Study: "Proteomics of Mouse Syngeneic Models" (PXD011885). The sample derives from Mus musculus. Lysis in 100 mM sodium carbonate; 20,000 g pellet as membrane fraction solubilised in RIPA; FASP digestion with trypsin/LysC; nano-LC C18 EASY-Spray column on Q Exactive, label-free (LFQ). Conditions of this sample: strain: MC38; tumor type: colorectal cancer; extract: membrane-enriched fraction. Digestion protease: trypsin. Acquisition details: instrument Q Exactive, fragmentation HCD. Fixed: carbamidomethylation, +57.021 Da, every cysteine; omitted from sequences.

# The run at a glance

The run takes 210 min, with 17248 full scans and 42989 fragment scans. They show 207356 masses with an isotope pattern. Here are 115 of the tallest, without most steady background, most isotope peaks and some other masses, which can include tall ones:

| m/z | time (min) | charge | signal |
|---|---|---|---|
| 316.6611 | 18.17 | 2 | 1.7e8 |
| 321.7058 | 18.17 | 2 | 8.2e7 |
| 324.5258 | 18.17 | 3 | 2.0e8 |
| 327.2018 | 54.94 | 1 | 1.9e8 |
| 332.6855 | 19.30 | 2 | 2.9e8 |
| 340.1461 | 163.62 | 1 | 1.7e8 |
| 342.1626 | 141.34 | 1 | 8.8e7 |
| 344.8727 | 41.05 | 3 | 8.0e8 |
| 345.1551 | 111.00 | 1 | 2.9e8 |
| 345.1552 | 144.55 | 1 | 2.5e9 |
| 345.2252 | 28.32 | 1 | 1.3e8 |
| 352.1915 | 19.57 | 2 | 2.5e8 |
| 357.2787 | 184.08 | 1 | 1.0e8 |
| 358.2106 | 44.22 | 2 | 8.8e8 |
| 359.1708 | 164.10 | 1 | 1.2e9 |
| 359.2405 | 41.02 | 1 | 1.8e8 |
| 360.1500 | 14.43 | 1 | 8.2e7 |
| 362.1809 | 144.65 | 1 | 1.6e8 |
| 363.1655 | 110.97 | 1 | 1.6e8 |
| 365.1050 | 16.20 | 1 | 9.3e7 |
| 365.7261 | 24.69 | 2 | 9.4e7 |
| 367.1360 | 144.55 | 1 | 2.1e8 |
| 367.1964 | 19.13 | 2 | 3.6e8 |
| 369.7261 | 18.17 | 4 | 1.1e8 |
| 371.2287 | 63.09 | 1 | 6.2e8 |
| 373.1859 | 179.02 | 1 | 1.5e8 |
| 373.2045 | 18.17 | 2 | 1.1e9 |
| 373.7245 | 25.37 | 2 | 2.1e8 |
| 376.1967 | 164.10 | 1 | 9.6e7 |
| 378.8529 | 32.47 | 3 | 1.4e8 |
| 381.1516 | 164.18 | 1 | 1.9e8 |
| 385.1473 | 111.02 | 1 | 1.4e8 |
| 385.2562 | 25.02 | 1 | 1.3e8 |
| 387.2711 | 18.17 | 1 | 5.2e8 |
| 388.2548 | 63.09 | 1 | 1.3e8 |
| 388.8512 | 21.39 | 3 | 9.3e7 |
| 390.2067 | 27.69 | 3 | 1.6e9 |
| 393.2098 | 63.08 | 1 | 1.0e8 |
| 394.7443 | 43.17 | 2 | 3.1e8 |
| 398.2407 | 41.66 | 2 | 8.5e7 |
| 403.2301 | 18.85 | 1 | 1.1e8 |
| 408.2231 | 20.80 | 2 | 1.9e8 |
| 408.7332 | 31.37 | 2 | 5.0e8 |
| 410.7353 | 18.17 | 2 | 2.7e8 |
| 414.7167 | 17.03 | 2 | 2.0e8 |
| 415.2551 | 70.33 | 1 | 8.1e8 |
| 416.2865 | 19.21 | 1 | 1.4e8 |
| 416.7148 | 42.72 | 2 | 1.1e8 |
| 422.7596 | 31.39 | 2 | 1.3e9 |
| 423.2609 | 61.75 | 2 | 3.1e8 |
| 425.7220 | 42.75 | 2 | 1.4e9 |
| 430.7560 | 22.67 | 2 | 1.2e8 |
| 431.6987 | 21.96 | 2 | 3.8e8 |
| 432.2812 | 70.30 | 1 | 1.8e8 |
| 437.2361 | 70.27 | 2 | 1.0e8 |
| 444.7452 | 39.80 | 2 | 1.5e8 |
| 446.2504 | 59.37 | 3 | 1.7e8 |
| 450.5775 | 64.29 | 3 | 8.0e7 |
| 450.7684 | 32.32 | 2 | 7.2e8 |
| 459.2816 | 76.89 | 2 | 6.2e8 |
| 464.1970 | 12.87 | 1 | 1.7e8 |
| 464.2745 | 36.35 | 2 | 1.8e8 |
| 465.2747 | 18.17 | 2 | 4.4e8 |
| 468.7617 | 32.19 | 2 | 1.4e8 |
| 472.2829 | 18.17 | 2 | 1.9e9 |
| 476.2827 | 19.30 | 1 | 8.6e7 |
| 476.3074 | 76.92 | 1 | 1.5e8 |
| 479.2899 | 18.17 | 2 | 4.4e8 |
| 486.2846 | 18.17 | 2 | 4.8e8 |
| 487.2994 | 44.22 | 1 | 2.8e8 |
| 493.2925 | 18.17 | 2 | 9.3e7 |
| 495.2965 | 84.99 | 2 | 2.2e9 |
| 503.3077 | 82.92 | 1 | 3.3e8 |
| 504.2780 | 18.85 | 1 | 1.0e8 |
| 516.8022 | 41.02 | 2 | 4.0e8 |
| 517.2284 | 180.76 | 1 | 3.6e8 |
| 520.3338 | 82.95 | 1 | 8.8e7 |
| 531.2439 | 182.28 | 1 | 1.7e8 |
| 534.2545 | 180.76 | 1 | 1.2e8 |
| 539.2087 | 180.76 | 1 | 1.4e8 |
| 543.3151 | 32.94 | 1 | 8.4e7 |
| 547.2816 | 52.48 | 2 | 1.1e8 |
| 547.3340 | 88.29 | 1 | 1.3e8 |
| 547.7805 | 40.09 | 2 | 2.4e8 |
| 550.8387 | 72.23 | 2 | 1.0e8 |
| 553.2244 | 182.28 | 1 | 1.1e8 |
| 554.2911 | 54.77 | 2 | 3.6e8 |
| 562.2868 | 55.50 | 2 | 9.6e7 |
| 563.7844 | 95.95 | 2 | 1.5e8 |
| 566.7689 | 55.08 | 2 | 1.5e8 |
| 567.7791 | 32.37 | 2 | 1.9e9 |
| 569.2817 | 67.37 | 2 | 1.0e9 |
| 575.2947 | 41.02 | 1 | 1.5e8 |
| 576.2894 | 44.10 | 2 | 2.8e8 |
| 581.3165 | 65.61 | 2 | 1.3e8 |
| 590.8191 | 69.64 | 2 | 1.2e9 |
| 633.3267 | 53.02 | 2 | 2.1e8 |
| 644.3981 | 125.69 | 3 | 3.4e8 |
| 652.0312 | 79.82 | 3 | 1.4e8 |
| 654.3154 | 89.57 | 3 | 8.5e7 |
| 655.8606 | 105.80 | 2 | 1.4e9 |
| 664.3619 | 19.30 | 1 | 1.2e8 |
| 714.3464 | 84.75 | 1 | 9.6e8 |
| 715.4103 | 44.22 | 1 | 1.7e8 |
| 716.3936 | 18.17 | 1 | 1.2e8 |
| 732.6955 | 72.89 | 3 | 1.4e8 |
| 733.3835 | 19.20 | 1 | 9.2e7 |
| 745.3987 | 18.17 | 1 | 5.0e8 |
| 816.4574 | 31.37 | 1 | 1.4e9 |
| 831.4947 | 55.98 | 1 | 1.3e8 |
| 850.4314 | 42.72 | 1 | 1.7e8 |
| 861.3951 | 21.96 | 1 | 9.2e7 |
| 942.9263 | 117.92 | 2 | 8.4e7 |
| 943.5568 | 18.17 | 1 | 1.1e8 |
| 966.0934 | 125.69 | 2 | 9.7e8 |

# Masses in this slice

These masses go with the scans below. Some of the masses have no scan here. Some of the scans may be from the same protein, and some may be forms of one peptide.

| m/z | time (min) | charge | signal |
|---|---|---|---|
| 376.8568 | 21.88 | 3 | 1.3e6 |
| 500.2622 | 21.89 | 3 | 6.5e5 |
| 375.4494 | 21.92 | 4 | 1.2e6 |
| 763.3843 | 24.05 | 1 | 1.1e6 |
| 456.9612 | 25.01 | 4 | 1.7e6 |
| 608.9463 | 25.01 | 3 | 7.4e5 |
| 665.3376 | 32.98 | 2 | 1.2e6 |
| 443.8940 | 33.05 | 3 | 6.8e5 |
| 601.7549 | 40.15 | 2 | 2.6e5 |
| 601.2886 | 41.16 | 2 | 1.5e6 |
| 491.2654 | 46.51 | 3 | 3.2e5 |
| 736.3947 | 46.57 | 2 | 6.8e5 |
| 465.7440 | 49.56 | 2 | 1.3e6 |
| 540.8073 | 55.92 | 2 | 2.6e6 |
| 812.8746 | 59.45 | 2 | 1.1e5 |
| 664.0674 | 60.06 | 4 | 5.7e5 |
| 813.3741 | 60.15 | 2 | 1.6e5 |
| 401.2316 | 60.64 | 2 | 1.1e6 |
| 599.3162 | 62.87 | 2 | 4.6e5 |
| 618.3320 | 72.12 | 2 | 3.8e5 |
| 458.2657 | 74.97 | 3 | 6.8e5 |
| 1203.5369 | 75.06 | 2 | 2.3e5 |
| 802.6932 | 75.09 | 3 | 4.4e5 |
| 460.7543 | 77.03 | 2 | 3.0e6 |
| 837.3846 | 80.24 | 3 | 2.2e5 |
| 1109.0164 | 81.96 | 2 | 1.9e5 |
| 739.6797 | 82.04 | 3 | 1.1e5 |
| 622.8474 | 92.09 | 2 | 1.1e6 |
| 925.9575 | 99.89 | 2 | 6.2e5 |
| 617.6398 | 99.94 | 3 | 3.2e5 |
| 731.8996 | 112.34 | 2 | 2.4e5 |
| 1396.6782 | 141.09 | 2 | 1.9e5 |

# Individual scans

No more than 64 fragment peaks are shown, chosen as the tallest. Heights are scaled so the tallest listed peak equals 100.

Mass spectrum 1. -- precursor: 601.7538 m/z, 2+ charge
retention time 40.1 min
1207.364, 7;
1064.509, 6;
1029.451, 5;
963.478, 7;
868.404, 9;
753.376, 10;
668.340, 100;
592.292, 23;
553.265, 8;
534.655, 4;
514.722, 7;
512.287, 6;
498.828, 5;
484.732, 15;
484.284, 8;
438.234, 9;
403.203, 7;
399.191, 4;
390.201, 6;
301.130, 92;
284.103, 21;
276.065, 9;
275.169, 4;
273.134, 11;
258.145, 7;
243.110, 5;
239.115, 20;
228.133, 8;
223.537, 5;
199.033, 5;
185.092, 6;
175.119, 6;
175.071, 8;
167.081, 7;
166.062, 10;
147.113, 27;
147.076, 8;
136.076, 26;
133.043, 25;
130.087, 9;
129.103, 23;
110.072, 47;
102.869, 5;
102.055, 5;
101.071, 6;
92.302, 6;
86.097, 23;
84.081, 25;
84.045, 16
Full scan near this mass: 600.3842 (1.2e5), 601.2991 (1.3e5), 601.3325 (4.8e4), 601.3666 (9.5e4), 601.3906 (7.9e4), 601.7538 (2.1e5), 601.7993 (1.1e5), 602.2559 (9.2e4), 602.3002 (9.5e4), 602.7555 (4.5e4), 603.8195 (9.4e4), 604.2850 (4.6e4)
Putative peptide: SSCDSLDYQK - very high, 99%
From: Origin recognition complex subunit 1 (Orc1, Q9Z1N2)
Peak labels: 147.113 is y1 +K; 275.169 is y2 +Q; 438.234 is y3 +Y; 553.265 is y4 +D; 753.376 is y6 +SL; 868.404 is y7 +D; 514.722 is y8^2+ +C; 175.071 is b2 +SS; 129.103 is y1-H2O; 130.087 is y1-NH3; 258.145 is y2-NH3; 147.076 is a2; 84.045 is immonium Q-NH3; 84.081 is immonium K-NH3; 86.097 is immonium L/I; 101.071 is immonium Q; 133.043 is immonium C(cam); 136.076 is immonium Y

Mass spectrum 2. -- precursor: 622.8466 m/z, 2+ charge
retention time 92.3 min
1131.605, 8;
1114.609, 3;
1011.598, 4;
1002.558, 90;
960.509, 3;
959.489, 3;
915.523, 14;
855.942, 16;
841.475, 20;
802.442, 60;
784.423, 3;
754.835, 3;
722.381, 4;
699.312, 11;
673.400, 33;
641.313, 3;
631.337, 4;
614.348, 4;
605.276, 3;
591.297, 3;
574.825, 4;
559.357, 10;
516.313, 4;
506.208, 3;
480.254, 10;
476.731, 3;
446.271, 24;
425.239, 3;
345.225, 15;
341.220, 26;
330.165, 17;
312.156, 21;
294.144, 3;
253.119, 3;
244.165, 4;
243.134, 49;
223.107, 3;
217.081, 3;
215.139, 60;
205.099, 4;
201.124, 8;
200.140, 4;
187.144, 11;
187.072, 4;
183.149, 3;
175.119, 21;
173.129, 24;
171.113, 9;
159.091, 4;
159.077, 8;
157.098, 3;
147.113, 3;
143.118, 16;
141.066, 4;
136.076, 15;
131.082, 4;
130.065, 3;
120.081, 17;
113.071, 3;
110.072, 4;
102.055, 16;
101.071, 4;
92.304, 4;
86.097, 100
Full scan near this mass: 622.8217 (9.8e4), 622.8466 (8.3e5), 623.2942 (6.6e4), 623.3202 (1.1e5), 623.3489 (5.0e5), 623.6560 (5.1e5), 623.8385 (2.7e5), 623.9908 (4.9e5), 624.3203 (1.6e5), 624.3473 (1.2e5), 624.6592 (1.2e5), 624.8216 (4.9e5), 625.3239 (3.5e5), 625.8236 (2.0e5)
Putative peptide: LESIENLTGLR - very high, 99%
From: Proliferation marker protein Ki-67 (Mki67, E9PVX6)
Peak labels: 175.119 is y1 +R; 345.225 is y3 +GL; 446.271 is y4 +T; 559.357 is y5 +L; 673.400 is y6 +N; 802.442 is y7 +E; 915.523 is y8 +I; 1002.558 is y9 +S; 1131.605 is y10 +E; 243.134 is b2 +LE; 330.165 is b3 +S; 312.156 is b3-H2O; 425.239 is b4-H2O; 215.139 is a2; 131.082 is int TG-CO; 141.066 is int TG-H2O; 143.118 is int GL-CO; 159.077 is int TG; 171.113 is int GL; 173.129 is int SI-CO; 201.124 is int SI; 217.081 is int ES; 86.097 is immonium L/I; 102.055 is immonium E

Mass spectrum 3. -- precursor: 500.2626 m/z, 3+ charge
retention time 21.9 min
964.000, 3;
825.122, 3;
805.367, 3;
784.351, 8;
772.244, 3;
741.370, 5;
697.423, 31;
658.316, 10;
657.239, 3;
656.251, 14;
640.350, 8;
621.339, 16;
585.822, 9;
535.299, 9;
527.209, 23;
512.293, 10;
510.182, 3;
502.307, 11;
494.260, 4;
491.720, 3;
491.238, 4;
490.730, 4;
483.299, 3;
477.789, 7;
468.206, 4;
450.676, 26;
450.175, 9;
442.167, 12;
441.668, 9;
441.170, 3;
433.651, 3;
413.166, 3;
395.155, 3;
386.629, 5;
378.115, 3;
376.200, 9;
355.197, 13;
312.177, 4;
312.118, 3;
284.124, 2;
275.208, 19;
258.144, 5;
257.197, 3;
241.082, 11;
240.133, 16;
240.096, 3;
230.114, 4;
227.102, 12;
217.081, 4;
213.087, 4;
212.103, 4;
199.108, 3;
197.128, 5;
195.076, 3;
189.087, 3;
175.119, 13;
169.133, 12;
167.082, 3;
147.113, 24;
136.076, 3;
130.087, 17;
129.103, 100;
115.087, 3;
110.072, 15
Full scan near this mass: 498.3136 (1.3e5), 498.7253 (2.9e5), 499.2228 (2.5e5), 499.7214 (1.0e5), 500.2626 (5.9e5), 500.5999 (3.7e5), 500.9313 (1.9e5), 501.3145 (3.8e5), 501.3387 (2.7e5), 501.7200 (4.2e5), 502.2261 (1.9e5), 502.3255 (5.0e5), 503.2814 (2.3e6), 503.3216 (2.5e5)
Putative peptide: QEATDEKPVPEKK - very high, 99%
From: Proliferation marker protein Ki-67 (Mki67, E9PVX6)
Peak labels: 147.113 is y1 +K; 275.208 is y2 +K; 697.423 is y6; 477.789 is y8^2+ +EK; 535.299 is y9^2+ +D; 585.822 is y10^2+ +T; 621.339 is y11^2+ +A; 129.103 is y1-H2O; 130.087 is y1-NH3; 257.197 is y2-H2O; 240.096 is b2-H2O; 241.082 is b2-NH3; 312.118 is b3-NH3; 413.166 is b4-NH3; 527.209 is b5-H2O; 656.251 is b6-H2O; 657.239 is b6-NH3; 784.351 is b7-H2O; 230.114 is a2; 494.260 is prec-H2O^3+; 355.197 is int EKP

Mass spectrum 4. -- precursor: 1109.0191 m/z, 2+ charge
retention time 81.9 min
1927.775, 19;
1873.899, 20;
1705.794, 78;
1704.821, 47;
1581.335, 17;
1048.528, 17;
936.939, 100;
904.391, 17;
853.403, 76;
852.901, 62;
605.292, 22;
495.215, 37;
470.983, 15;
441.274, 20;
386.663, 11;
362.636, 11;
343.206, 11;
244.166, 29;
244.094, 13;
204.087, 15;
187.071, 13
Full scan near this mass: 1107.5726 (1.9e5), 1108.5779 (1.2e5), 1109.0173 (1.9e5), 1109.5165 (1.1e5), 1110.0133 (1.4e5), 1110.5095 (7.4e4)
Putative peptide: DAGTPAPMQEGNGTTAIMETPK - high, 90%
From: Proliferation marker protein Ki-67 (Mki67, E9PVX6)
Peak labels: 244.166 is y2 +PK; 605.292 is y5 +MET; 1048.528 is y10; 1704.821 is y16; 852.901 is y16^2+; 936.939 is y18^2+ +PA; 187.071 is b2 +DA; 244.094 is b3 +G; 495.215 is b6-H2O; 853.403 is y16^2+ isotope

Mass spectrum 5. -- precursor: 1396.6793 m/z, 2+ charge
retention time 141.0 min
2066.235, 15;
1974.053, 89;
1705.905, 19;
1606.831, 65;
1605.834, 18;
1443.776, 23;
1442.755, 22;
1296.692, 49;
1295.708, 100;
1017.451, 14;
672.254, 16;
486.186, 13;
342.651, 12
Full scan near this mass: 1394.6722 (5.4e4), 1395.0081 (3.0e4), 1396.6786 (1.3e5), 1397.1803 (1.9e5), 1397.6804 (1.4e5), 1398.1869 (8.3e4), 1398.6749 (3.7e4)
Putative peptide: SEASEWEPTAVYFPLVLDDVNPSAR - low, 60%
From: Discoidin domain-containing receptor 2 (Ddr2, Q62371), if the peptide is right
Peak labels: 1295.708 is y12; 1442.755 is y13 +F; 1605.834 is y14 +Y; 1974.053 is y18; 486.186 is b5-H2O; 672.254 is b6-H2O

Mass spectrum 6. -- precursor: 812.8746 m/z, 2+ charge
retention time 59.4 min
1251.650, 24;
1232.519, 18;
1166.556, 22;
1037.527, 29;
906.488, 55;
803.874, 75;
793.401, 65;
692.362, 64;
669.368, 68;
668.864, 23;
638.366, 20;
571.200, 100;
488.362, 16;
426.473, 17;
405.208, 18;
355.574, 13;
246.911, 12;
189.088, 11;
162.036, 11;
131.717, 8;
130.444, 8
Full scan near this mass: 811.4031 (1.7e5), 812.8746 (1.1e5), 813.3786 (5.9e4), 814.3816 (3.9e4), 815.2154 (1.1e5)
Putative peptide: QSENEMLTSTVNGSK - high, 90%
From: Proliferation marker protein Ki-67 (Mki67, E9PVX6)
Peak labels: 405.208 is y4; 692.362 is y7 +STV; 793.401 is y8 +T; 906.488 is y9 +L; 1037.527 is y10 +M; 571.200 is b5-NH3; 803.874 is prec-H2O^2+; 189.088 is int TS

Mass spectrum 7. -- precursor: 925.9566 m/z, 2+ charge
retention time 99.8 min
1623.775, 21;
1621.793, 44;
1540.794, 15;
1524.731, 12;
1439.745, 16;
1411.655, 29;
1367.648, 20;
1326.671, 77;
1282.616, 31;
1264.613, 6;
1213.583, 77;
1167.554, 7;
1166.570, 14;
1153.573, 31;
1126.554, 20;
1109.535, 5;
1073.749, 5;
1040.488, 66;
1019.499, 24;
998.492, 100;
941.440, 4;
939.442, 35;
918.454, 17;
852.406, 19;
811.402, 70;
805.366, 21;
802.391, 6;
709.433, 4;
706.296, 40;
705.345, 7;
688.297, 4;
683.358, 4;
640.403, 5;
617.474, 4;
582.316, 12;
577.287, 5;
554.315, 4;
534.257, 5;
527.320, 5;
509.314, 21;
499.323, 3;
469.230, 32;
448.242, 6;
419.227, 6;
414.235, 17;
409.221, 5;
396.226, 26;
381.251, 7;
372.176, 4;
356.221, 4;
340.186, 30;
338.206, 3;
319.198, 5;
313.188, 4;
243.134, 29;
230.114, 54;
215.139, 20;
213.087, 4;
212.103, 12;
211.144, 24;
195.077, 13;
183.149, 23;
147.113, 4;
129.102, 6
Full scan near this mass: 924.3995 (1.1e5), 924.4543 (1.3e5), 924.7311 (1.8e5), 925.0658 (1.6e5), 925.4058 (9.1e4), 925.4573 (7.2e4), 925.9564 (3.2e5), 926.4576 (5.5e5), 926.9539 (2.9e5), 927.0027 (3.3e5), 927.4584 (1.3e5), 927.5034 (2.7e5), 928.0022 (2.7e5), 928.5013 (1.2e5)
Putative peptide: TQPLEELTSFQEETAK - very high, 99%
From: Proliferation marker protein Ki-67 (Mki67, E9PVX6)
Peak labels: 147.113 is y1 +K; 319.198 is y3 +TA; 448.242 is y4 +E; 577.287 is y5 +E; 705.345 is y6 +Q; 852.406 is y7 +F; 939.442 is y8 +S; 1040.488 is y9 +T; 1153.573 is y10 +L; 1282.616 is y11 +E; 1411.655 is y12 +E; 1524.731 is y13 +L; 1621.793 is y14 +P; 811.402 is y14^2+; 230.114 is b2 +TQ; 129.102 is y1-H2O; 1264.613 is y11-H2O; 802.391 is y14-H2O^2+; 212.103 is b2-H2O; 213.087 is b2-NH3; 340.186 is int PLE; 372.176 is int LEE; 469.230 is int PLEE; 582.316 is int PLEEL; 683.358 is int PLEELT

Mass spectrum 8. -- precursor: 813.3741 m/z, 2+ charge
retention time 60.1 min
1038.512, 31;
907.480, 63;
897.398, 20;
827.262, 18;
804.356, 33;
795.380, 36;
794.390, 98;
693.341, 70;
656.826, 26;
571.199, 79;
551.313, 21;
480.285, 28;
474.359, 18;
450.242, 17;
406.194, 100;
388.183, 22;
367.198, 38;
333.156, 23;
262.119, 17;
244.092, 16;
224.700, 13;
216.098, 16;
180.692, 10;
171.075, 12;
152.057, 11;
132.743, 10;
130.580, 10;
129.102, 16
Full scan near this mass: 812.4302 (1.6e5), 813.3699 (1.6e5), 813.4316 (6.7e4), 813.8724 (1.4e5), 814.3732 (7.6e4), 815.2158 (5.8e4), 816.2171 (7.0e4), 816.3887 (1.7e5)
Compared with scan 6, the neutral mass is about 1.00 Da heavier. Moved by the same mass: scan 6's y8 to 794.390, y9 to 907.480, y10 to 1038.512.
Putative peptide: QSENEMLTSTVN[Deamidated]GSK - moderate, 80%
From: Proliferation marker protein Ki-67 (Mki67, E9PVX6), if the peptide is right
Peak labels: 406.194 is y4; 693.341 is y7 +STV; 794.390 is y8 +T; 907.480 is y9 +L; 1038.512 is y10 +M; 216.098 is b2 +QS; 129.102 is y1-H2O; 388.183 is y4-H2O; 571.199 is b5-NH3; 244.092 is int EN

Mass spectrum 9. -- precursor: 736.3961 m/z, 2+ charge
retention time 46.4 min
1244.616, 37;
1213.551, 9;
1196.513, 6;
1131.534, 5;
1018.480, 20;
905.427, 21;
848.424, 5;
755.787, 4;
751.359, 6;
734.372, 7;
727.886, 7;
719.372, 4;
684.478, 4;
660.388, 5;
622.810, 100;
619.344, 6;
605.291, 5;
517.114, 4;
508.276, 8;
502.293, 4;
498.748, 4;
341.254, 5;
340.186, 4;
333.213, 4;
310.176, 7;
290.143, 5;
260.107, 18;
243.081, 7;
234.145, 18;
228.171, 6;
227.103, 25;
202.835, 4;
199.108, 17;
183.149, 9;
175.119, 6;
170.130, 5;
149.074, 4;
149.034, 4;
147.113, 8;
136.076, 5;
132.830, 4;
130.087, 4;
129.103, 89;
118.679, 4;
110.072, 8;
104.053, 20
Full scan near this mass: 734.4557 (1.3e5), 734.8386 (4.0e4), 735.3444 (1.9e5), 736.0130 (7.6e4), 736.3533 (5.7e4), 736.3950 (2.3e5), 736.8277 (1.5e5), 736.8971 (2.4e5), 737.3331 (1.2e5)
Putative peptide: KVPEIGNN[Deamidated]GTQVSK - very high, 98%
From: Proliferation marker protein Ki-67 (Mki67, E9PVX6)
Peak labels: 147.113 is y1 +K; 234.145 is y2 +S; 333.213 is y3 +V; 619.344 is y6 +GTQ; 734.372 is y7 +N[Deamidated]; 905.427 is y9 +GN; 1244.616 is y12 +PEI; 622.810 is y12^2+; 228.171 is b2 +KV; 129.103 is y1-H2O; 130.087 is y1-NH3; 727.886 is prec-NH3^2+; 340.186 is int PEI

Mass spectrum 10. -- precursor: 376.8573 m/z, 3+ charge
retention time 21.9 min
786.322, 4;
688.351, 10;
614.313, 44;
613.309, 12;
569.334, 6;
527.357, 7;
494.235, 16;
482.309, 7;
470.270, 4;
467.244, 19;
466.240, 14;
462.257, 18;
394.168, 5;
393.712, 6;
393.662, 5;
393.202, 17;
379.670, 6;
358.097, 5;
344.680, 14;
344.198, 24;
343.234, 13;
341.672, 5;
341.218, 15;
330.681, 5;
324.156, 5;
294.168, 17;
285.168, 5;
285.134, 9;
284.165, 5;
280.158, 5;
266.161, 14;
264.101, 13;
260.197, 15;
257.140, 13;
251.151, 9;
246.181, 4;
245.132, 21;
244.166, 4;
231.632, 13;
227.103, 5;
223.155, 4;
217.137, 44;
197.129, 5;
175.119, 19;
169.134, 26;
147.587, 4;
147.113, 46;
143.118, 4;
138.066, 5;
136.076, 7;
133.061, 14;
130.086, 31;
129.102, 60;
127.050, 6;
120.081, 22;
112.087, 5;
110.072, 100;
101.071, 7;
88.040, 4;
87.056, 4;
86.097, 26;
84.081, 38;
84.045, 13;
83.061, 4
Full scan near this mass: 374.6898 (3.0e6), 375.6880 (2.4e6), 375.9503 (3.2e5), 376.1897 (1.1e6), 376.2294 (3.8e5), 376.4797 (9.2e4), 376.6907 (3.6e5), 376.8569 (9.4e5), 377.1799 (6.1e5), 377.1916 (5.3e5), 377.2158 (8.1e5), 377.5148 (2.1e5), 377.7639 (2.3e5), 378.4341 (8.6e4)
Putative peptide: RHVS[Phospho]PEPVK - high, 95%
From: Proliferation marker protein Ki-67 (Mki67, E9PVX6)
Peak labels: 147.113 is y1 +K; 246.181 is y2 +V; 343.234 is y3 +P; 569.334 is y5 +PE; 285.168 is y5^2+; 294.168 is b2 +RH; 147.587 is b2^2+; 786.322 is b6; 129.102 is y1-H2O; 130.086 is y1-NH3; 462.257 is b4-H3PO4; 231.632 is b4-H3PO4^2+; 280.158 is b5-H3PO4^2+; 688.351 is b6-H3PO4; 344.680 is b6-H3PO4^2+; 393.202 is b7-H3PO4^2+; 344.198 is prec-H3PO4^3+; 324.156 is int PEP; 84.045 is immonium E-H2O; 84.081 is immonium K-NH3; 110.072 is immonium H; 112.087 is immonium R-NH3

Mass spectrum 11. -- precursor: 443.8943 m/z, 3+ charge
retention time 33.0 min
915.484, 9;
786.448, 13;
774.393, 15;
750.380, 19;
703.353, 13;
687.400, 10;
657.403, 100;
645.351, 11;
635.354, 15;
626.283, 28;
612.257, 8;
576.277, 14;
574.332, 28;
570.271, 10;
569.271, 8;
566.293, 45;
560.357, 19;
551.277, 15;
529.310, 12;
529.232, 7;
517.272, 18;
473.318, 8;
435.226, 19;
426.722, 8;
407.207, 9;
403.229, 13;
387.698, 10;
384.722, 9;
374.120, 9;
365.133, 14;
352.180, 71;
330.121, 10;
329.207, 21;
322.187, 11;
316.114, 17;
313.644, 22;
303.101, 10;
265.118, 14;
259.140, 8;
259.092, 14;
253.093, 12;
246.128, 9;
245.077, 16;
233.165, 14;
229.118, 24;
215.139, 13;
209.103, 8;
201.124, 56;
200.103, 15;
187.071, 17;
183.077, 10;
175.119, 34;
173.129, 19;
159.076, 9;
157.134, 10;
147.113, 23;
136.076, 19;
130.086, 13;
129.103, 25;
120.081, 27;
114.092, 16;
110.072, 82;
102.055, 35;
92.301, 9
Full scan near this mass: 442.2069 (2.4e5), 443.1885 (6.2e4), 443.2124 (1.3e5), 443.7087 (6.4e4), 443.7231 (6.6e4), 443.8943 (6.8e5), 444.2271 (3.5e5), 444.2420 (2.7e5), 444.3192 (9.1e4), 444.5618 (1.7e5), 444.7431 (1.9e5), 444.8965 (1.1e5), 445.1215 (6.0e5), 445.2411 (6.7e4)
Putative peptide: VEADEEPSAVRK - very high, 99%
From: Proliferation marker protein Ki-67 (Mki67, E9PVX6)
Peak labels: 147.113 is y1 +K; 473.318 is y4 +AVR; 560.357 is y5 +S; 657.403 is y6 +P; 329.207 is y6^2+; 786.448 is y7 +E; 915.484 is y8 +E; 551.277 is y10^2+ +AD; 229.118 is b2 +VE; 129.103 is y1-H2O; 130.086 is y1-NH3; 384.722 is y7-H2O^2+; 201.124 is a2; 316.114 is int EAD; 374.120 is int DEE; 102.055 is immonium E

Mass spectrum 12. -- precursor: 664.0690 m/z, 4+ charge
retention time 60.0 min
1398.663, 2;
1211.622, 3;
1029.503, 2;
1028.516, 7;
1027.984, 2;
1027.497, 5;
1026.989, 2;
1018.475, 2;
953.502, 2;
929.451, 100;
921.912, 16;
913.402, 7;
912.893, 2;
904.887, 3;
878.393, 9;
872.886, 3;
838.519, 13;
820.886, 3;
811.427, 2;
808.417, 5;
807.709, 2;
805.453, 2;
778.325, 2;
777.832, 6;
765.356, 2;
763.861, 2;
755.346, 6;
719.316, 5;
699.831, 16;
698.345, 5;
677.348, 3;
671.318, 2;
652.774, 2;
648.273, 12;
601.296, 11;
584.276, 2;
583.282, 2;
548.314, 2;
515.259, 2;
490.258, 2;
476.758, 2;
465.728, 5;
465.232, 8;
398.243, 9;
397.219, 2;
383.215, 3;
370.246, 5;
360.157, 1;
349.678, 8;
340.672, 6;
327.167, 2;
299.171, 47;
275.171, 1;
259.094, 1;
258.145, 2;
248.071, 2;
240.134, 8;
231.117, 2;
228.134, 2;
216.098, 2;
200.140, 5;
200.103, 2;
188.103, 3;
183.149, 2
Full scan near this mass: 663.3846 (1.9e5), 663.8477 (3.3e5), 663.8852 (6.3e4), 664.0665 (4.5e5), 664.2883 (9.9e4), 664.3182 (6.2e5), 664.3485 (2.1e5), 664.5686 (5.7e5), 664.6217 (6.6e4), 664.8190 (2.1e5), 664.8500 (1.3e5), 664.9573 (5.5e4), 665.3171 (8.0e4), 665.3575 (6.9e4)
Putative peptide: NTQKEPISDNQGMEEFKESSVQK - very high, 99%
From: Proliferation marker protein Ki-67 (Mki67, E9PVX6)
Peak labels: 275.171 is y2 +QK; 548.314 is y5 +SSV; 677.348 is y6 +E; 805.453 is y7 +K; 476.758 is y8^2+ +F; 671.318 is y11^2+ +MEE; 1398.663 is y12 +G; 699.831 is y12^2+; 763.861 is y13^2+ +Q; 820.886 is y14^2+ +N; 878.393 is y15^2+ +D; 921.912 is y16^2+ +S; 1026.989 is y18^2+ +PI; 216.098 is b2 +NT; 601.296 is b5 +QKE; 698.345 is b6 +P; 349.678 is b6^2+; 811.427 is b7 +I; 258.145 is y2-NH3; 755.346 is y13-NH3^2+; 912.893 is y16-H2O^2+; 913.402 is y16-NH3^2+; 1018.475 is y18-NH3^2+; 583.282 is b5-H2O; 584.276 is b5-NH3; 340.672 is b6-H2O^2+; 397.219 is b7-H2O^2+; 777.832 is b14-H2O^2+; 778.325 is b14-NH3^2+; 188.103 is a2; 1027.497 is y18^2+ isotope
Apparently also in the isolation window: VAQVPLAPECSR/2 at m/z 663.85, with 299.171 is b3; 398.243 is b4; 648.273 is y5; 719.316 is y6; 929.451 is y8; 1028.516 is y9

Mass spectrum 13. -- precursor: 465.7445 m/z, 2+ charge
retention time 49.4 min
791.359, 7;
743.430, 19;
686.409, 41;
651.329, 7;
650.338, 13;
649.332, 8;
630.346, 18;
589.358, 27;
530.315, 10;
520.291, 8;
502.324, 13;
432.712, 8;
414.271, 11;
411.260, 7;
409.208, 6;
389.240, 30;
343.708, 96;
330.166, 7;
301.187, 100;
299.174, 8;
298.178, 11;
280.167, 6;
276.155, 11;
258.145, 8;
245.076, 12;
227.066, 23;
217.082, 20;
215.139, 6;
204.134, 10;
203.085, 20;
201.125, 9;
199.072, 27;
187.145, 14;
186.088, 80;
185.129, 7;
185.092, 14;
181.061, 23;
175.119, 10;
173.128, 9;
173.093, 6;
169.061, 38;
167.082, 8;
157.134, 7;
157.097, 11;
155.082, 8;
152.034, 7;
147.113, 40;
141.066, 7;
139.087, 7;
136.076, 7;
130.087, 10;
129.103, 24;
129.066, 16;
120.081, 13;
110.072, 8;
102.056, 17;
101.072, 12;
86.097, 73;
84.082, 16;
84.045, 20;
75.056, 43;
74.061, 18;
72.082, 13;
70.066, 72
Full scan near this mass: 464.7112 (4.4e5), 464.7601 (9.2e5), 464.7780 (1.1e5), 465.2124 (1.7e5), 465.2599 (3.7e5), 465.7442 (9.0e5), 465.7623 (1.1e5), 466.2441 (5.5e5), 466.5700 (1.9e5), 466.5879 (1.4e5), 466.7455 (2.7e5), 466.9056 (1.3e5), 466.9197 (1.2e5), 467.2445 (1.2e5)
Putative peptide: EDPSILEK - very high, 99%
From: Proliferation marker protein Ki-67 (Mki67, E9PVX6)
Peak labels: 147.113 is y1 +K; 276.155 is y2 +E; 389.240 is y3 +L; 502.324 is y4 +I; 589.358 is y5 +S; 686.409 is y6 +P; 343.708 is y6^2+; 245.076 is b2 +ED; 129.103 is y1-H2O; 130.087 is y1-NH3; 258.145 is y2-H2O; 227.066 is b2-H2O; 102.056 is a1; 217.082 is a2; 280.167 is int PSI-H2O; 298.178 is int PSI; 411.260 is int PSIL; 70.066 is immonium P; 84.045 is immonium E-H2O; 84.082 is immonium K-NH3; 86.097 is immonium L/I
Apparently also in the isolation window: GQLTDIPGK/2 at m/z 464.76, with 186.088 is b2; 204.134 is y2; 299.174 is b3; 301.187 is y3; 414.271 is y4; 630.346 is y6; 743.430 is y7

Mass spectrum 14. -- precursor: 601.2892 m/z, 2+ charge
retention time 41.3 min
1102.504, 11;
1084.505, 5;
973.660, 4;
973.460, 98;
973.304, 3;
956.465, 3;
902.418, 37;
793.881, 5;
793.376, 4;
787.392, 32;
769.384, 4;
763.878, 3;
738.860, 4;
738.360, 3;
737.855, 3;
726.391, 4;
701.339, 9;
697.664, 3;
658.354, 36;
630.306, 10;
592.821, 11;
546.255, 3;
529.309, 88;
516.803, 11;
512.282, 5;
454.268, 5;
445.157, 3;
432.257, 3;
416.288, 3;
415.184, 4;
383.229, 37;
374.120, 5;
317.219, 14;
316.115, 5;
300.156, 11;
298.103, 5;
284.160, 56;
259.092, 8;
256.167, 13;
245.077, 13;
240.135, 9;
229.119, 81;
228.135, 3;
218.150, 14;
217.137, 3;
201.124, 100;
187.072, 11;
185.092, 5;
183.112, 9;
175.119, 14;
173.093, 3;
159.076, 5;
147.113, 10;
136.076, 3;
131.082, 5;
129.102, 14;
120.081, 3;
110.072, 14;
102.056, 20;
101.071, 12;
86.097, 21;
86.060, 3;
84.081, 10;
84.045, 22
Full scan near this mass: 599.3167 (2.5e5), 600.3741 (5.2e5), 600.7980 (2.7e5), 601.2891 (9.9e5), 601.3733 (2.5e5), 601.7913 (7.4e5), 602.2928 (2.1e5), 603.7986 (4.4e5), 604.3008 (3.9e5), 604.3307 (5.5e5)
Compared with scan 11, the neutral mass is about 128.10 Da lighter. Shared peaks include scan 11's b2. Moved by the same mass: that scan's y5 to 432.257 (y4 here), y6 to 529.309 (y5 here), y7 to 658.354 (y6 here), y8 to 787.392 (y7 here).
Putative peptide: VEADEEPSAVR - very high, 99%
From: Proliferation marker protein Ki-67 (Mki67, E9PVX6)
Peak labels: 175.119 is y1 +R; 432.257 is y4 +SAV; 529.309 is y5 +P; 658.354 is y6 +E; 787.392 is y7 +E; 902.418 is y8 +D; 973.460 is y9 +A; 1102.504 is y10 +E; 229.119 is b2 +VE; 300.156 is b3 +A; 415.184 is b4 +D; 512.282 is y5-NH3; 769.384 is y7-H2O; 201.124 is a2; 131.082 is int SA-CO; 159.076 is int SA; 185.092 is int PS; 187.072 is int AD; 245.077 is int DE; 259.092 is int EE; 298.103 is int EAD-H2O; 316.115 is int EAD; 374.120 is int DEE; 445.157 is int EADE; 84.045 is immonium E-H2O; 102.056 is immonium E

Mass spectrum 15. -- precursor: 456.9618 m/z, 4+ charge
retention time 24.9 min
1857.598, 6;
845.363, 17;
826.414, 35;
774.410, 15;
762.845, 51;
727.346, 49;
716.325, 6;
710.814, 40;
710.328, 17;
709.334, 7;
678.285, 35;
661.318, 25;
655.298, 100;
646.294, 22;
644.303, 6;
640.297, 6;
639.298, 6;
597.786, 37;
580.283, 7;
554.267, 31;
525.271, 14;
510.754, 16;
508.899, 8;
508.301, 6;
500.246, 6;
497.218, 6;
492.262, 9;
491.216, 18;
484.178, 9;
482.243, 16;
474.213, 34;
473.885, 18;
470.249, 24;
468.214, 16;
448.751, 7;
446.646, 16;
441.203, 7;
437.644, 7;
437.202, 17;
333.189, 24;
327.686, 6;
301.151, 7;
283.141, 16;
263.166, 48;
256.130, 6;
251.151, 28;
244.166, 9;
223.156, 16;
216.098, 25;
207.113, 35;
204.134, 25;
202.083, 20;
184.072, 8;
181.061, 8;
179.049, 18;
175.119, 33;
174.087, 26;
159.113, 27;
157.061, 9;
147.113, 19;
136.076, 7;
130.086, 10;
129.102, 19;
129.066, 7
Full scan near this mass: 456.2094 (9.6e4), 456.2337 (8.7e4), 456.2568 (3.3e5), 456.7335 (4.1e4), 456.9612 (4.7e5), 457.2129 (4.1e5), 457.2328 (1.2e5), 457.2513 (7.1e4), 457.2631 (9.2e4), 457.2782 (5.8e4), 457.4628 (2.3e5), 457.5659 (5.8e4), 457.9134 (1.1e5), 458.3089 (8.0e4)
Putative peptide: NSVSQDSSGHVEQHTGR - very high, 99%
From: Proliferation marker protein Ki-67 (Mki67, E9PVX6)
Peak labels: 175.119 is y1 +R; 333.189 is y3 +TG; 470.249 is y4 +H; 727.346 is y6 +EQ; 826.414 is y7 +V; 482.243 is y8^2+ +H; 510.754 is y9^2+ +G; 554.267 is y10^2+ +S; 597.786 is y11^2+ +S; 655.298 is y12^2+ +D; 437.202 is y12^3+; 762.845 is y14^2+ +SQ; 508.899 is y14^3+; 202.083 is b2 +NS; 301.151 is b3 +V; 709.334 is y6-H2O; 710.328 is y6-NH3; 646.294 is y12-H2O^2+; 710.814 is y13-NH3^2+; 184.072 is b2-H2O; 283.141 is b3-H2O; 174.087 is a2; 216.098 is int SQ

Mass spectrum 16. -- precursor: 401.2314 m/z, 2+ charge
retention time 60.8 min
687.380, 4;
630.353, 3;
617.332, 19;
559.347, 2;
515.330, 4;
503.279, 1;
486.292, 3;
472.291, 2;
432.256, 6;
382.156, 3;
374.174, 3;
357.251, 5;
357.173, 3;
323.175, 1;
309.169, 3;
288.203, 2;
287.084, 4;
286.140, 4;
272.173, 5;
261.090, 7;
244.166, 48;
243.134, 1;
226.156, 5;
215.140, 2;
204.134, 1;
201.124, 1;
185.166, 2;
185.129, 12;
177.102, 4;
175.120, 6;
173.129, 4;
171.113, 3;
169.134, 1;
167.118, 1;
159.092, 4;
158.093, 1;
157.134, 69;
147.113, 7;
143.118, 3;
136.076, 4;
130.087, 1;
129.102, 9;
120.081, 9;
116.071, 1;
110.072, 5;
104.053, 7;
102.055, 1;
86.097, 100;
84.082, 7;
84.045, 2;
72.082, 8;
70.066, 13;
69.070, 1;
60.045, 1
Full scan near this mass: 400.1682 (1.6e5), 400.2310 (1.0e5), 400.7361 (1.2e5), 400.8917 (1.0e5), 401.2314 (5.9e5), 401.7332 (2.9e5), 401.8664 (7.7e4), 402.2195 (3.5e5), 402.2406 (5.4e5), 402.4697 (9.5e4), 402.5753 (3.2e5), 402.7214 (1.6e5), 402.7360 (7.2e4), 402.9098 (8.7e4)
Putative peptide: AIMEIPK - very high, 98%
From: Proliferation marker protein Ki-67 (Mki67, E9PVX6)
Peak labels: 147.113 is y1 +K; 244.166 is y2 +P; 357.251 is y3 +I; 486.292 is y4 +E; 617.332 is y5 +M; 309.169 is y5^2+; 185.129 is b2 +AI; 129.102 is y1-H2O; 130.087 is y1-NH3; 226.156 is y2-H2O; 167.118 is b2-H2O; 157.134 is a2; 215.140 is int EI-CO; 243.134 is int EI; 261.090 is int ME; 374.174 is int IME; 70.066 is immonium P; 84.045 is immonium E-H2O; 84.082 is immonium K-NH3; 86.097 is immonium L/I; 102.055 is immonium E; 104.053 is immonium M

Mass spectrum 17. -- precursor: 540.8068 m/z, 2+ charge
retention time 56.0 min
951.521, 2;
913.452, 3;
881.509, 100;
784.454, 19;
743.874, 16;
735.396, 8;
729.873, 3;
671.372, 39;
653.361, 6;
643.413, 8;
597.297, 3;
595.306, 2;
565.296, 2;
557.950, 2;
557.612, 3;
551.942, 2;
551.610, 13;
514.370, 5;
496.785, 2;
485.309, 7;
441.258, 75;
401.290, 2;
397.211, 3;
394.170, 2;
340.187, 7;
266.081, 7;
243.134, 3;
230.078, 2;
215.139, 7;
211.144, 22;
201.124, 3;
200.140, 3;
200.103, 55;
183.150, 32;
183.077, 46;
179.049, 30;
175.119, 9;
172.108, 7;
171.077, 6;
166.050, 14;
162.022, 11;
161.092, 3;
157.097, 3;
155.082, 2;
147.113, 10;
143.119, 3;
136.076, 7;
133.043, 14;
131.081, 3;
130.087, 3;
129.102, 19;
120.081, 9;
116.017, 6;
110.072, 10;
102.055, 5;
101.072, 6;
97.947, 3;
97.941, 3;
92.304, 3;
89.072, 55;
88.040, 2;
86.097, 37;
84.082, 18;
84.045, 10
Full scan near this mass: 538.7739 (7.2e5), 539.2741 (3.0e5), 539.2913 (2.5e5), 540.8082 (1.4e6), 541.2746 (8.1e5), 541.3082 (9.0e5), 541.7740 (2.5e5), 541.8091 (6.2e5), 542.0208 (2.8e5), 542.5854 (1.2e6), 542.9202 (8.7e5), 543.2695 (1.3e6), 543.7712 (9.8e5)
Putative peptide: AQPLEGPAGLK - very high, 99%
From: Proliferation marker protein Ki-67 (Mki67, E9PVX6)
Peak labels: 147.113 is y1 +K; 485.309 is y5; 671.372 is y7 +EG; 784.454 is y8 +L; 881.509 is y9 +P; 441.258 is y9^2+; 200.103 is b2 +AQ; 129.102 is y1-H2O; 130.087 is y1-NH3; 653.361 is y7-H2O; 183.077 is b2-NH3; 172.108 is a2; 155.082 is int GP; 183.150 is int PL-CO; 211.144 is int PL; 215.139 is int LE-CO; 243.134 is int LE; 340.187 is int PLE; 397.211 is int PLEG; 565.296 is int PLEGPA; 84.045 is immonium E-H2O; 84.082 is immonium K-NH3; 86.097 is immonium L/I; 101.072 is immonium Q; 102.055 is immonium E

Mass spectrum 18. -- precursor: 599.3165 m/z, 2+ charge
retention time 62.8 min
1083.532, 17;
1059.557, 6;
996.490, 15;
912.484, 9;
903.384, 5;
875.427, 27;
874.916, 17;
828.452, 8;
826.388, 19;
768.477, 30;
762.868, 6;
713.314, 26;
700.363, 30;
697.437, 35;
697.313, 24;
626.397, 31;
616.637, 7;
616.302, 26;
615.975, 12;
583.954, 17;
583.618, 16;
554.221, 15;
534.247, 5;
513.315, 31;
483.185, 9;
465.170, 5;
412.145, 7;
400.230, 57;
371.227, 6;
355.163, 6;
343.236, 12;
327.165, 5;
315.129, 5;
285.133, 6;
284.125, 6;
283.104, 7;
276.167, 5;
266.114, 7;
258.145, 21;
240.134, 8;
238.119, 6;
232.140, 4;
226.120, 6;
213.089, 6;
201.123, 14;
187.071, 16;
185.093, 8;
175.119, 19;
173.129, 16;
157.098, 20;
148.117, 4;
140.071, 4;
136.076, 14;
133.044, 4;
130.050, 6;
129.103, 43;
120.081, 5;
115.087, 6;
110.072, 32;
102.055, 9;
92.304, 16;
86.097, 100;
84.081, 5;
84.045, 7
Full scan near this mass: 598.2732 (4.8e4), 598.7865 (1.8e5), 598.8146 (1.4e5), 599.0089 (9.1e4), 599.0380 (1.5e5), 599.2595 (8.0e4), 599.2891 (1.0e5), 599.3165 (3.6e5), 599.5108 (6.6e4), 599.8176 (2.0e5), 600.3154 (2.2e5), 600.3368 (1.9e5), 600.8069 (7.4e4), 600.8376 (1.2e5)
Putative peptide: EGGGEAALLPGAR - very high, 99%
From: Induced myeloid leukemia cell differentiation protein Mcl-1 homolog (Mcl1, P97287)
Peak labels: 175.119 is y1 +R; 400.230 is y4 +PGA; 513.315 is y5 +L; 626.397 is y6 +L; 697.437 is y7 +A; 768.477 is y8 +A; 187.071 is b2 +EG; 283.104 is b4-H2O; 412.145 is b5-H2O; 483.185 is b6-H2O; 554.221 is b7-H2O; 102.055 is a1; 226.120 is int PGA; 315.129 is int GGEA; 84.045 is immonium E-H2O; 86.097 is immonium L/I

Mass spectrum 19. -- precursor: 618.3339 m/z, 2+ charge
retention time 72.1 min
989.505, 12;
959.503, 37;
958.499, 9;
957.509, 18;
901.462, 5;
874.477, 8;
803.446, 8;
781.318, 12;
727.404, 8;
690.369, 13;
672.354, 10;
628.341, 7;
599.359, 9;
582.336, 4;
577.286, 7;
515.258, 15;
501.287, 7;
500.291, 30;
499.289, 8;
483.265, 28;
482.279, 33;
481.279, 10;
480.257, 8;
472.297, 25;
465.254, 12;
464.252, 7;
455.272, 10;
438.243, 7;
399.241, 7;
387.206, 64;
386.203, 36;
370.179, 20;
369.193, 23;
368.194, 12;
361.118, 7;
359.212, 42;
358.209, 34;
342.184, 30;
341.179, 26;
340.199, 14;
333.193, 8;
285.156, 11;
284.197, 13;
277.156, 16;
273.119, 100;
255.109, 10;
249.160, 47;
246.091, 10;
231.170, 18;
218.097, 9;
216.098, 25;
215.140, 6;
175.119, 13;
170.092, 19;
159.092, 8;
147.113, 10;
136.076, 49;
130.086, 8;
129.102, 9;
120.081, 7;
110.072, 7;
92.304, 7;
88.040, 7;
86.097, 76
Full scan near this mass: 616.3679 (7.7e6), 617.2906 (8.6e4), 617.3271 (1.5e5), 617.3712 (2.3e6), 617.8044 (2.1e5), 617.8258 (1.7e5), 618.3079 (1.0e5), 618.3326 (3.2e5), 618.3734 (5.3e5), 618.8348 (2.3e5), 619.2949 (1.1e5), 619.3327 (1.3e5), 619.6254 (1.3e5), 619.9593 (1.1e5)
Putative peptide: YLSSLNFVHR - high, 90%
From: Discoidin domain-containing receptor 2 (Ddr2, Q62371)
Peak labels: 175.119 is y1 +R; 672.354 is y5; 959.503 is y8 +SSL; 480.257 is y8^2+; 277.156 is b2 +YL; 249.160 is a2; 86.097 is immonium L/I; 110.072 is immonium H; 120.081 is immonium F; 136.076 is immonium Y
Apparently also in the isolation window: NMDAIIVDSEK/2 at m/z 617.80, with 147.113 is y1; 246.091 is b2; 361.118 is b3; 577.286 is y5; 690.369 is y6; 803.446 is y7

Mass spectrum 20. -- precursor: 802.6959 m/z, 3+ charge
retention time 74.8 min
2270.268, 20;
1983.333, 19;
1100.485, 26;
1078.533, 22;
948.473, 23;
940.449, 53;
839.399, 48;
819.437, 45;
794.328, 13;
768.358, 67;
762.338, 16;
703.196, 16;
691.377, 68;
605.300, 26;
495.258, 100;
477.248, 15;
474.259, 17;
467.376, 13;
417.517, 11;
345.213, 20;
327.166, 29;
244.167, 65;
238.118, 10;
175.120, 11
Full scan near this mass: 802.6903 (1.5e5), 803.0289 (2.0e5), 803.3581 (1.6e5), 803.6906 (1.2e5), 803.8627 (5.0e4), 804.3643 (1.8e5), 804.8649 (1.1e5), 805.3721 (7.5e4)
Putative peptide: APGTPAPVQEENDCTAYMETPK - very high, 98%
From: Proliferation marker protein Ki-67 (Mki67, E9PVX6)
Peak labels: 244.167 is y2 +PK; 345.213 is y3 +T; 474.259 is y4 +E; 605.300 is y5 +M; 768.358 is y6 +Y; 839.399 is y7 +A; 940.449 is y8 +T; 1100.485 is y9 +C; 794.328 is y13^2+; 327.166 is b4; 495.258 is b6 +PA; 691.377 is b8 +PV; 819.437 is b9 +Q; 948.473 is b10 +E; 477.248 is b6-H2O

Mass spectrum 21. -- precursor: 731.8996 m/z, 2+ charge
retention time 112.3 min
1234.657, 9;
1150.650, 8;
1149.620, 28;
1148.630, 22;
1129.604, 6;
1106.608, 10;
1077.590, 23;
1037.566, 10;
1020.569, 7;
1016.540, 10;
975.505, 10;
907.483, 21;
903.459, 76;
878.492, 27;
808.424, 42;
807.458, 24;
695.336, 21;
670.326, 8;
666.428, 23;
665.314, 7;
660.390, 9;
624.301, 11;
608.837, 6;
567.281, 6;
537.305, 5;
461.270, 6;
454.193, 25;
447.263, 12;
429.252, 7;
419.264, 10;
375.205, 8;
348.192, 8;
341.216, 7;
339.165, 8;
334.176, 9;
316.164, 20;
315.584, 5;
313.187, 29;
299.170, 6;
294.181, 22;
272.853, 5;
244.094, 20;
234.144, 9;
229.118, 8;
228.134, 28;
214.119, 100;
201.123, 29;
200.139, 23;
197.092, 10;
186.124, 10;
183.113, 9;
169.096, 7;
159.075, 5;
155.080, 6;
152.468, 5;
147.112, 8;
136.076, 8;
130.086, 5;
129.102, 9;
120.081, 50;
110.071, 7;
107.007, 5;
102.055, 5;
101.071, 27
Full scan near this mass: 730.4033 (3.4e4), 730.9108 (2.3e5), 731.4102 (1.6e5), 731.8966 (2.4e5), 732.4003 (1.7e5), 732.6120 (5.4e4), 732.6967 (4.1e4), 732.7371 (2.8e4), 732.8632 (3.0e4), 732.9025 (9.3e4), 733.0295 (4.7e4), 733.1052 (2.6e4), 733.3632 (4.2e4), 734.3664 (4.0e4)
Putative peptide: EVQDLAFLDVVSK - high, 90%
From: Rap1 GTPase-GDP dissociation stimulator 1 (Rap1gds1, E9Q912)
Peak labels: 147.112 is y1 +K; 234.144 is y2 +S; 660.390 is y6; 807.458 is y7 +F; 878.492 is y8 +A; 1106.608 is y10 +DL; 1234.657 is y11 +Q; 229.118 is b2 +EV; 129.102 is y1-H2O; 130.086 is y1-NH3; 608.837 is y11-H2O^2+; 339.165 is b3-H2O; 454.193 is b4-H2O; 567.281 is b5-H2O; 102.055 is a1; 201.123 is a2; 101.071 is immonium Q; 120.081 is immonium F

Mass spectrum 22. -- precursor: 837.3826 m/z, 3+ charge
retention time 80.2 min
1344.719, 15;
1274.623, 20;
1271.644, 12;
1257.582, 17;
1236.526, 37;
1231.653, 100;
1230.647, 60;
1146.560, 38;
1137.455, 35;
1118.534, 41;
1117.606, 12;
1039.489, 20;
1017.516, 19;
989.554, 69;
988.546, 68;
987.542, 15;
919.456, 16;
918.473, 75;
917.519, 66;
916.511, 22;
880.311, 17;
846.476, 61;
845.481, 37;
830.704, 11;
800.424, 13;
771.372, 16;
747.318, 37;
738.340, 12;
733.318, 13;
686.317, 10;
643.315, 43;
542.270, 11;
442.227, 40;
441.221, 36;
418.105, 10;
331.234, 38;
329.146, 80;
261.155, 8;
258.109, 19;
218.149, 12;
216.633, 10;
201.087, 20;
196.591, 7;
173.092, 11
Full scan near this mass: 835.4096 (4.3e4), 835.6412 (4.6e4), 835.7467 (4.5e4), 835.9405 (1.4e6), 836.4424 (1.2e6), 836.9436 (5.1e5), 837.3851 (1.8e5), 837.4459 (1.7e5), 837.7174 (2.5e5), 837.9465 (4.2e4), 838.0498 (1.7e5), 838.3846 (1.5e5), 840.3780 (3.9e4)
Putative peptide: RSQS[Phospho]PEDLSGVQEVFQTSGHNK - moderate, 75% / RS[Phospho]QSPEDLSGVQEVFQTSGHNK - very low, 10%
From: Proliferation marker protein Ki-67 (Mki67, E9PVX6)
Peak labels for the leading candidate: 261.155 is y2 +NK; 542.270 is y5 +SGH; 643.315 is y6 +T; 771.372 is y7 +Q; 1017.516 is y9 +VF; 1146.560 is y10 +E; 1274.623 is y11 +Q; 880.311 is b7; 1137.455 is b10 +LSG; 1236.526 is b11 +V; 747.318 is b13^2+ +QE; 1257.582 is y11-NH3; 441.221 is b4-H3PO4; 1039.489 is b10-H3PO4

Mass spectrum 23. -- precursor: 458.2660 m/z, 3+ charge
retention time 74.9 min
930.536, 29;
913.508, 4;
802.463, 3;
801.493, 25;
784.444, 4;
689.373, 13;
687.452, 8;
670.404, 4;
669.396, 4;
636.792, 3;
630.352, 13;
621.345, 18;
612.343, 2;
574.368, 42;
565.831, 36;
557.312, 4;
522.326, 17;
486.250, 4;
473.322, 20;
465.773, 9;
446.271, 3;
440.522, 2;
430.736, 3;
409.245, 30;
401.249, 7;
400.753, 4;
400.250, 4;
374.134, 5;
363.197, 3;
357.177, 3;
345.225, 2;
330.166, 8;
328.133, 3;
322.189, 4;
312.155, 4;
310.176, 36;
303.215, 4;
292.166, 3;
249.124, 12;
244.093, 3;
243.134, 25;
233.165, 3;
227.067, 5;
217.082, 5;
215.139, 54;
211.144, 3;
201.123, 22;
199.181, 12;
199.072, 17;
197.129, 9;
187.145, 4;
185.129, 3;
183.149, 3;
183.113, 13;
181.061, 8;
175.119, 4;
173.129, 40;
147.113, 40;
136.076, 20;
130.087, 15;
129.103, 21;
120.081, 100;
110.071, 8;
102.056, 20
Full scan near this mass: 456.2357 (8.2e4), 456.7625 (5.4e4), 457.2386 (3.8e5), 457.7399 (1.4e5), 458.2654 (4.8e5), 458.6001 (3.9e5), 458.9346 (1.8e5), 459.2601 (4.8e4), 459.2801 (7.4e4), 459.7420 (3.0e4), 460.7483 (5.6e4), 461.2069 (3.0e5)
Against scan 2, this peptide measures about 128.10 Da heavier. Shared peaks include scan 2's b2 and b3. Moved by the same mass: scan 2's y1 to 303.215 (y2 here), y3 to 473.322 (y4 here), y4 to 574.368 (y5 here), y5 to 687.452 (y6 here), y6 to 801.493 (y7 here).
Putative peptide: LESIENLTGLRK - very high, 99%
From: Proliferation marker protein Ki-67 (Mki67, E9PVX6)
Peak labels: 147.113 is y1 +K; 303.215 is y2 +R; 473.322 is y4 +GL; 574.368 is y5 +T; 687.452 is y6 +L; 801.493 is y7 +N; 401.249 is y7^2+; 930.536 is y8 +E; 465.773 is y8^2+; 565.831 is y10^2+ +SI; 630.352 is y11^2+ +E; 243.134 is b2 +LE; 330.166 is b3 +S; 129.103 is y1-H2O; 130.087 is y1-NH3; 913.508 is y8-NH3; 557.312 is y10-NH3^2+; 621.345 is y11-H2O^2+; 312.155 is b3-H2O; 215.139 is a2; 173.129 is int SI-CO; 183.113 is int SI-H2O; 199.072 is int ES-H2O; 201.123 is int SI; 217.082 is int ES; 244.093 is int EN; 357.177 is int IEN; 102.056 is immonium E

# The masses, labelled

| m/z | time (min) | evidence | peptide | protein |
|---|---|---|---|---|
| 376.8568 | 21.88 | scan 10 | RHVS[Phospho]PEPVK | Mki67 |
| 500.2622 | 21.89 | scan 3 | QEATDEKPVPEKK | Mki67 |
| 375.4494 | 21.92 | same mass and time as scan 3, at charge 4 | QEATDEKPVPEKK | Mki67 |
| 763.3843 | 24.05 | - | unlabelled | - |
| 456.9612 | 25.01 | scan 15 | NSVSQDSSGHVEQHTGR | Mki67 |
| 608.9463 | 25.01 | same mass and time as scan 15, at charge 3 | NSVSQDSSGHVEQHTGR | Mki67 |
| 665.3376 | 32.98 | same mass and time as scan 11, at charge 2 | VEADEEPSAVRK | Mki67 |
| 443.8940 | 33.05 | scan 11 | VEADEEPSAVRK | Mki67 |
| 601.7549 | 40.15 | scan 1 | SSCDSLDYQK | Orc1 |
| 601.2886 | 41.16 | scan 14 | VEADEEPSAVR | Mki67 |
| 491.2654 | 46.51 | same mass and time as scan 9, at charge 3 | KVPEIGNN[Deamidated]GTQVSK | Mki67 |
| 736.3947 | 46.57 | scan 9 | KVPEIGNN[Deamidated]GTQVSK | Mki67 |
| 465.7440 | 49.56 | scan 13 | EDPSILEK | Mki67 |
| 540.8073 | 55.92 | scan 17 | AQPLEGPAGLK | Mki67 |
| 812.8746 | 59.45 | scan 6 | QSENEMLTSTVNGSK | Mki67 |
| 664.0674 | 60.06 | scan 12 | NTQKEPISDNQGMEEFKESSVQK | Mki67 |
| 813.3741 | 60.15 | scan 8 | QSENEMLTSTVN[Deamidated]GSK (uncertain) | Mki67, if the peptide is right |
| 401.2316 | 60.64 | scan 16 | AIMEIPK | Mki67 |
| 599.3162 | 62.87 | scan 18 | EGGGEAALLPGAR | Mcl1 |
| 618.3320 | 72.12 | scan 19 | YLSSLNFVHR | Ddr2 |
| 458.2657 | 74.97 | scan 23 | LESIENLTGLRK | Mki67 |
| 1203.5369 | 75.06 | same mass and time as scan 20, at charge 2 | APGTPAPVQEENDCTAYMETPK | Mki67 |
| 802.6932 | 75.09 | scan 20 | APGTPAPVQEENDCTAYMETPK | Mki67 |
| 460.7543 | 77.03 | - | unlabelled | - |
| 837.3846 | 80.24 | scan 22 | RSQS[Phospho]PEDLSGVQEVFQTSGHNK (site uncertain) | Mki67 |
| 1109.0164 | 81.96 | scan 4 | DAGTPAPMQEGNGTTAIMETPK | Mki67 |
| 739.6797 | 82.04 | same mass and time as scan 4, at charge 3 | DAGTPAPMQEGNGTTAIMETPK | Mki67 |
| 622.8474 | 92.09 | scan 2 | LESIENLTGLR | Mki67 |
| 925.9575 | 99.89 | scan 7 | TQPLEELTSFQEETAK | Mki67 |
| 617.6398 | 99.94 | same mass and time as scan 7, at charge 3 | TQPLEELTSFQEETAK | Mki67 |
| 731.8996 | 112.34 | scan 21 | EVQDLAFLDVVSK | Rap1gds1 |
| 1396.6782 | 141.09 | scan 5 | SEASEWEPTAVYFPLVLDDVNPSAR (uncertain) | Ddr2, if the peptide is right |

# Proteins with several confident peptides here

- Scans 2, 3, 4, 6, 7, 9, 10, 11, 12, 13, 14, 15, 16, 17, 20, 22 and 23: 17 peptides of Proliferation marker protein Ki-67 (Mki67, E9PVX6). These scans cover residues 170-186, 966-976, 1061-1075, 1276-1297, 1397-1418, 1421-1432, 1640-1646, 2092-2099, 2389-2410, 2585-2607, 2628-2643, 2791-2802, 2815-2828, 2958-2970 and 2977-2985 of its 3177 residues. Scan 8 may belong here too.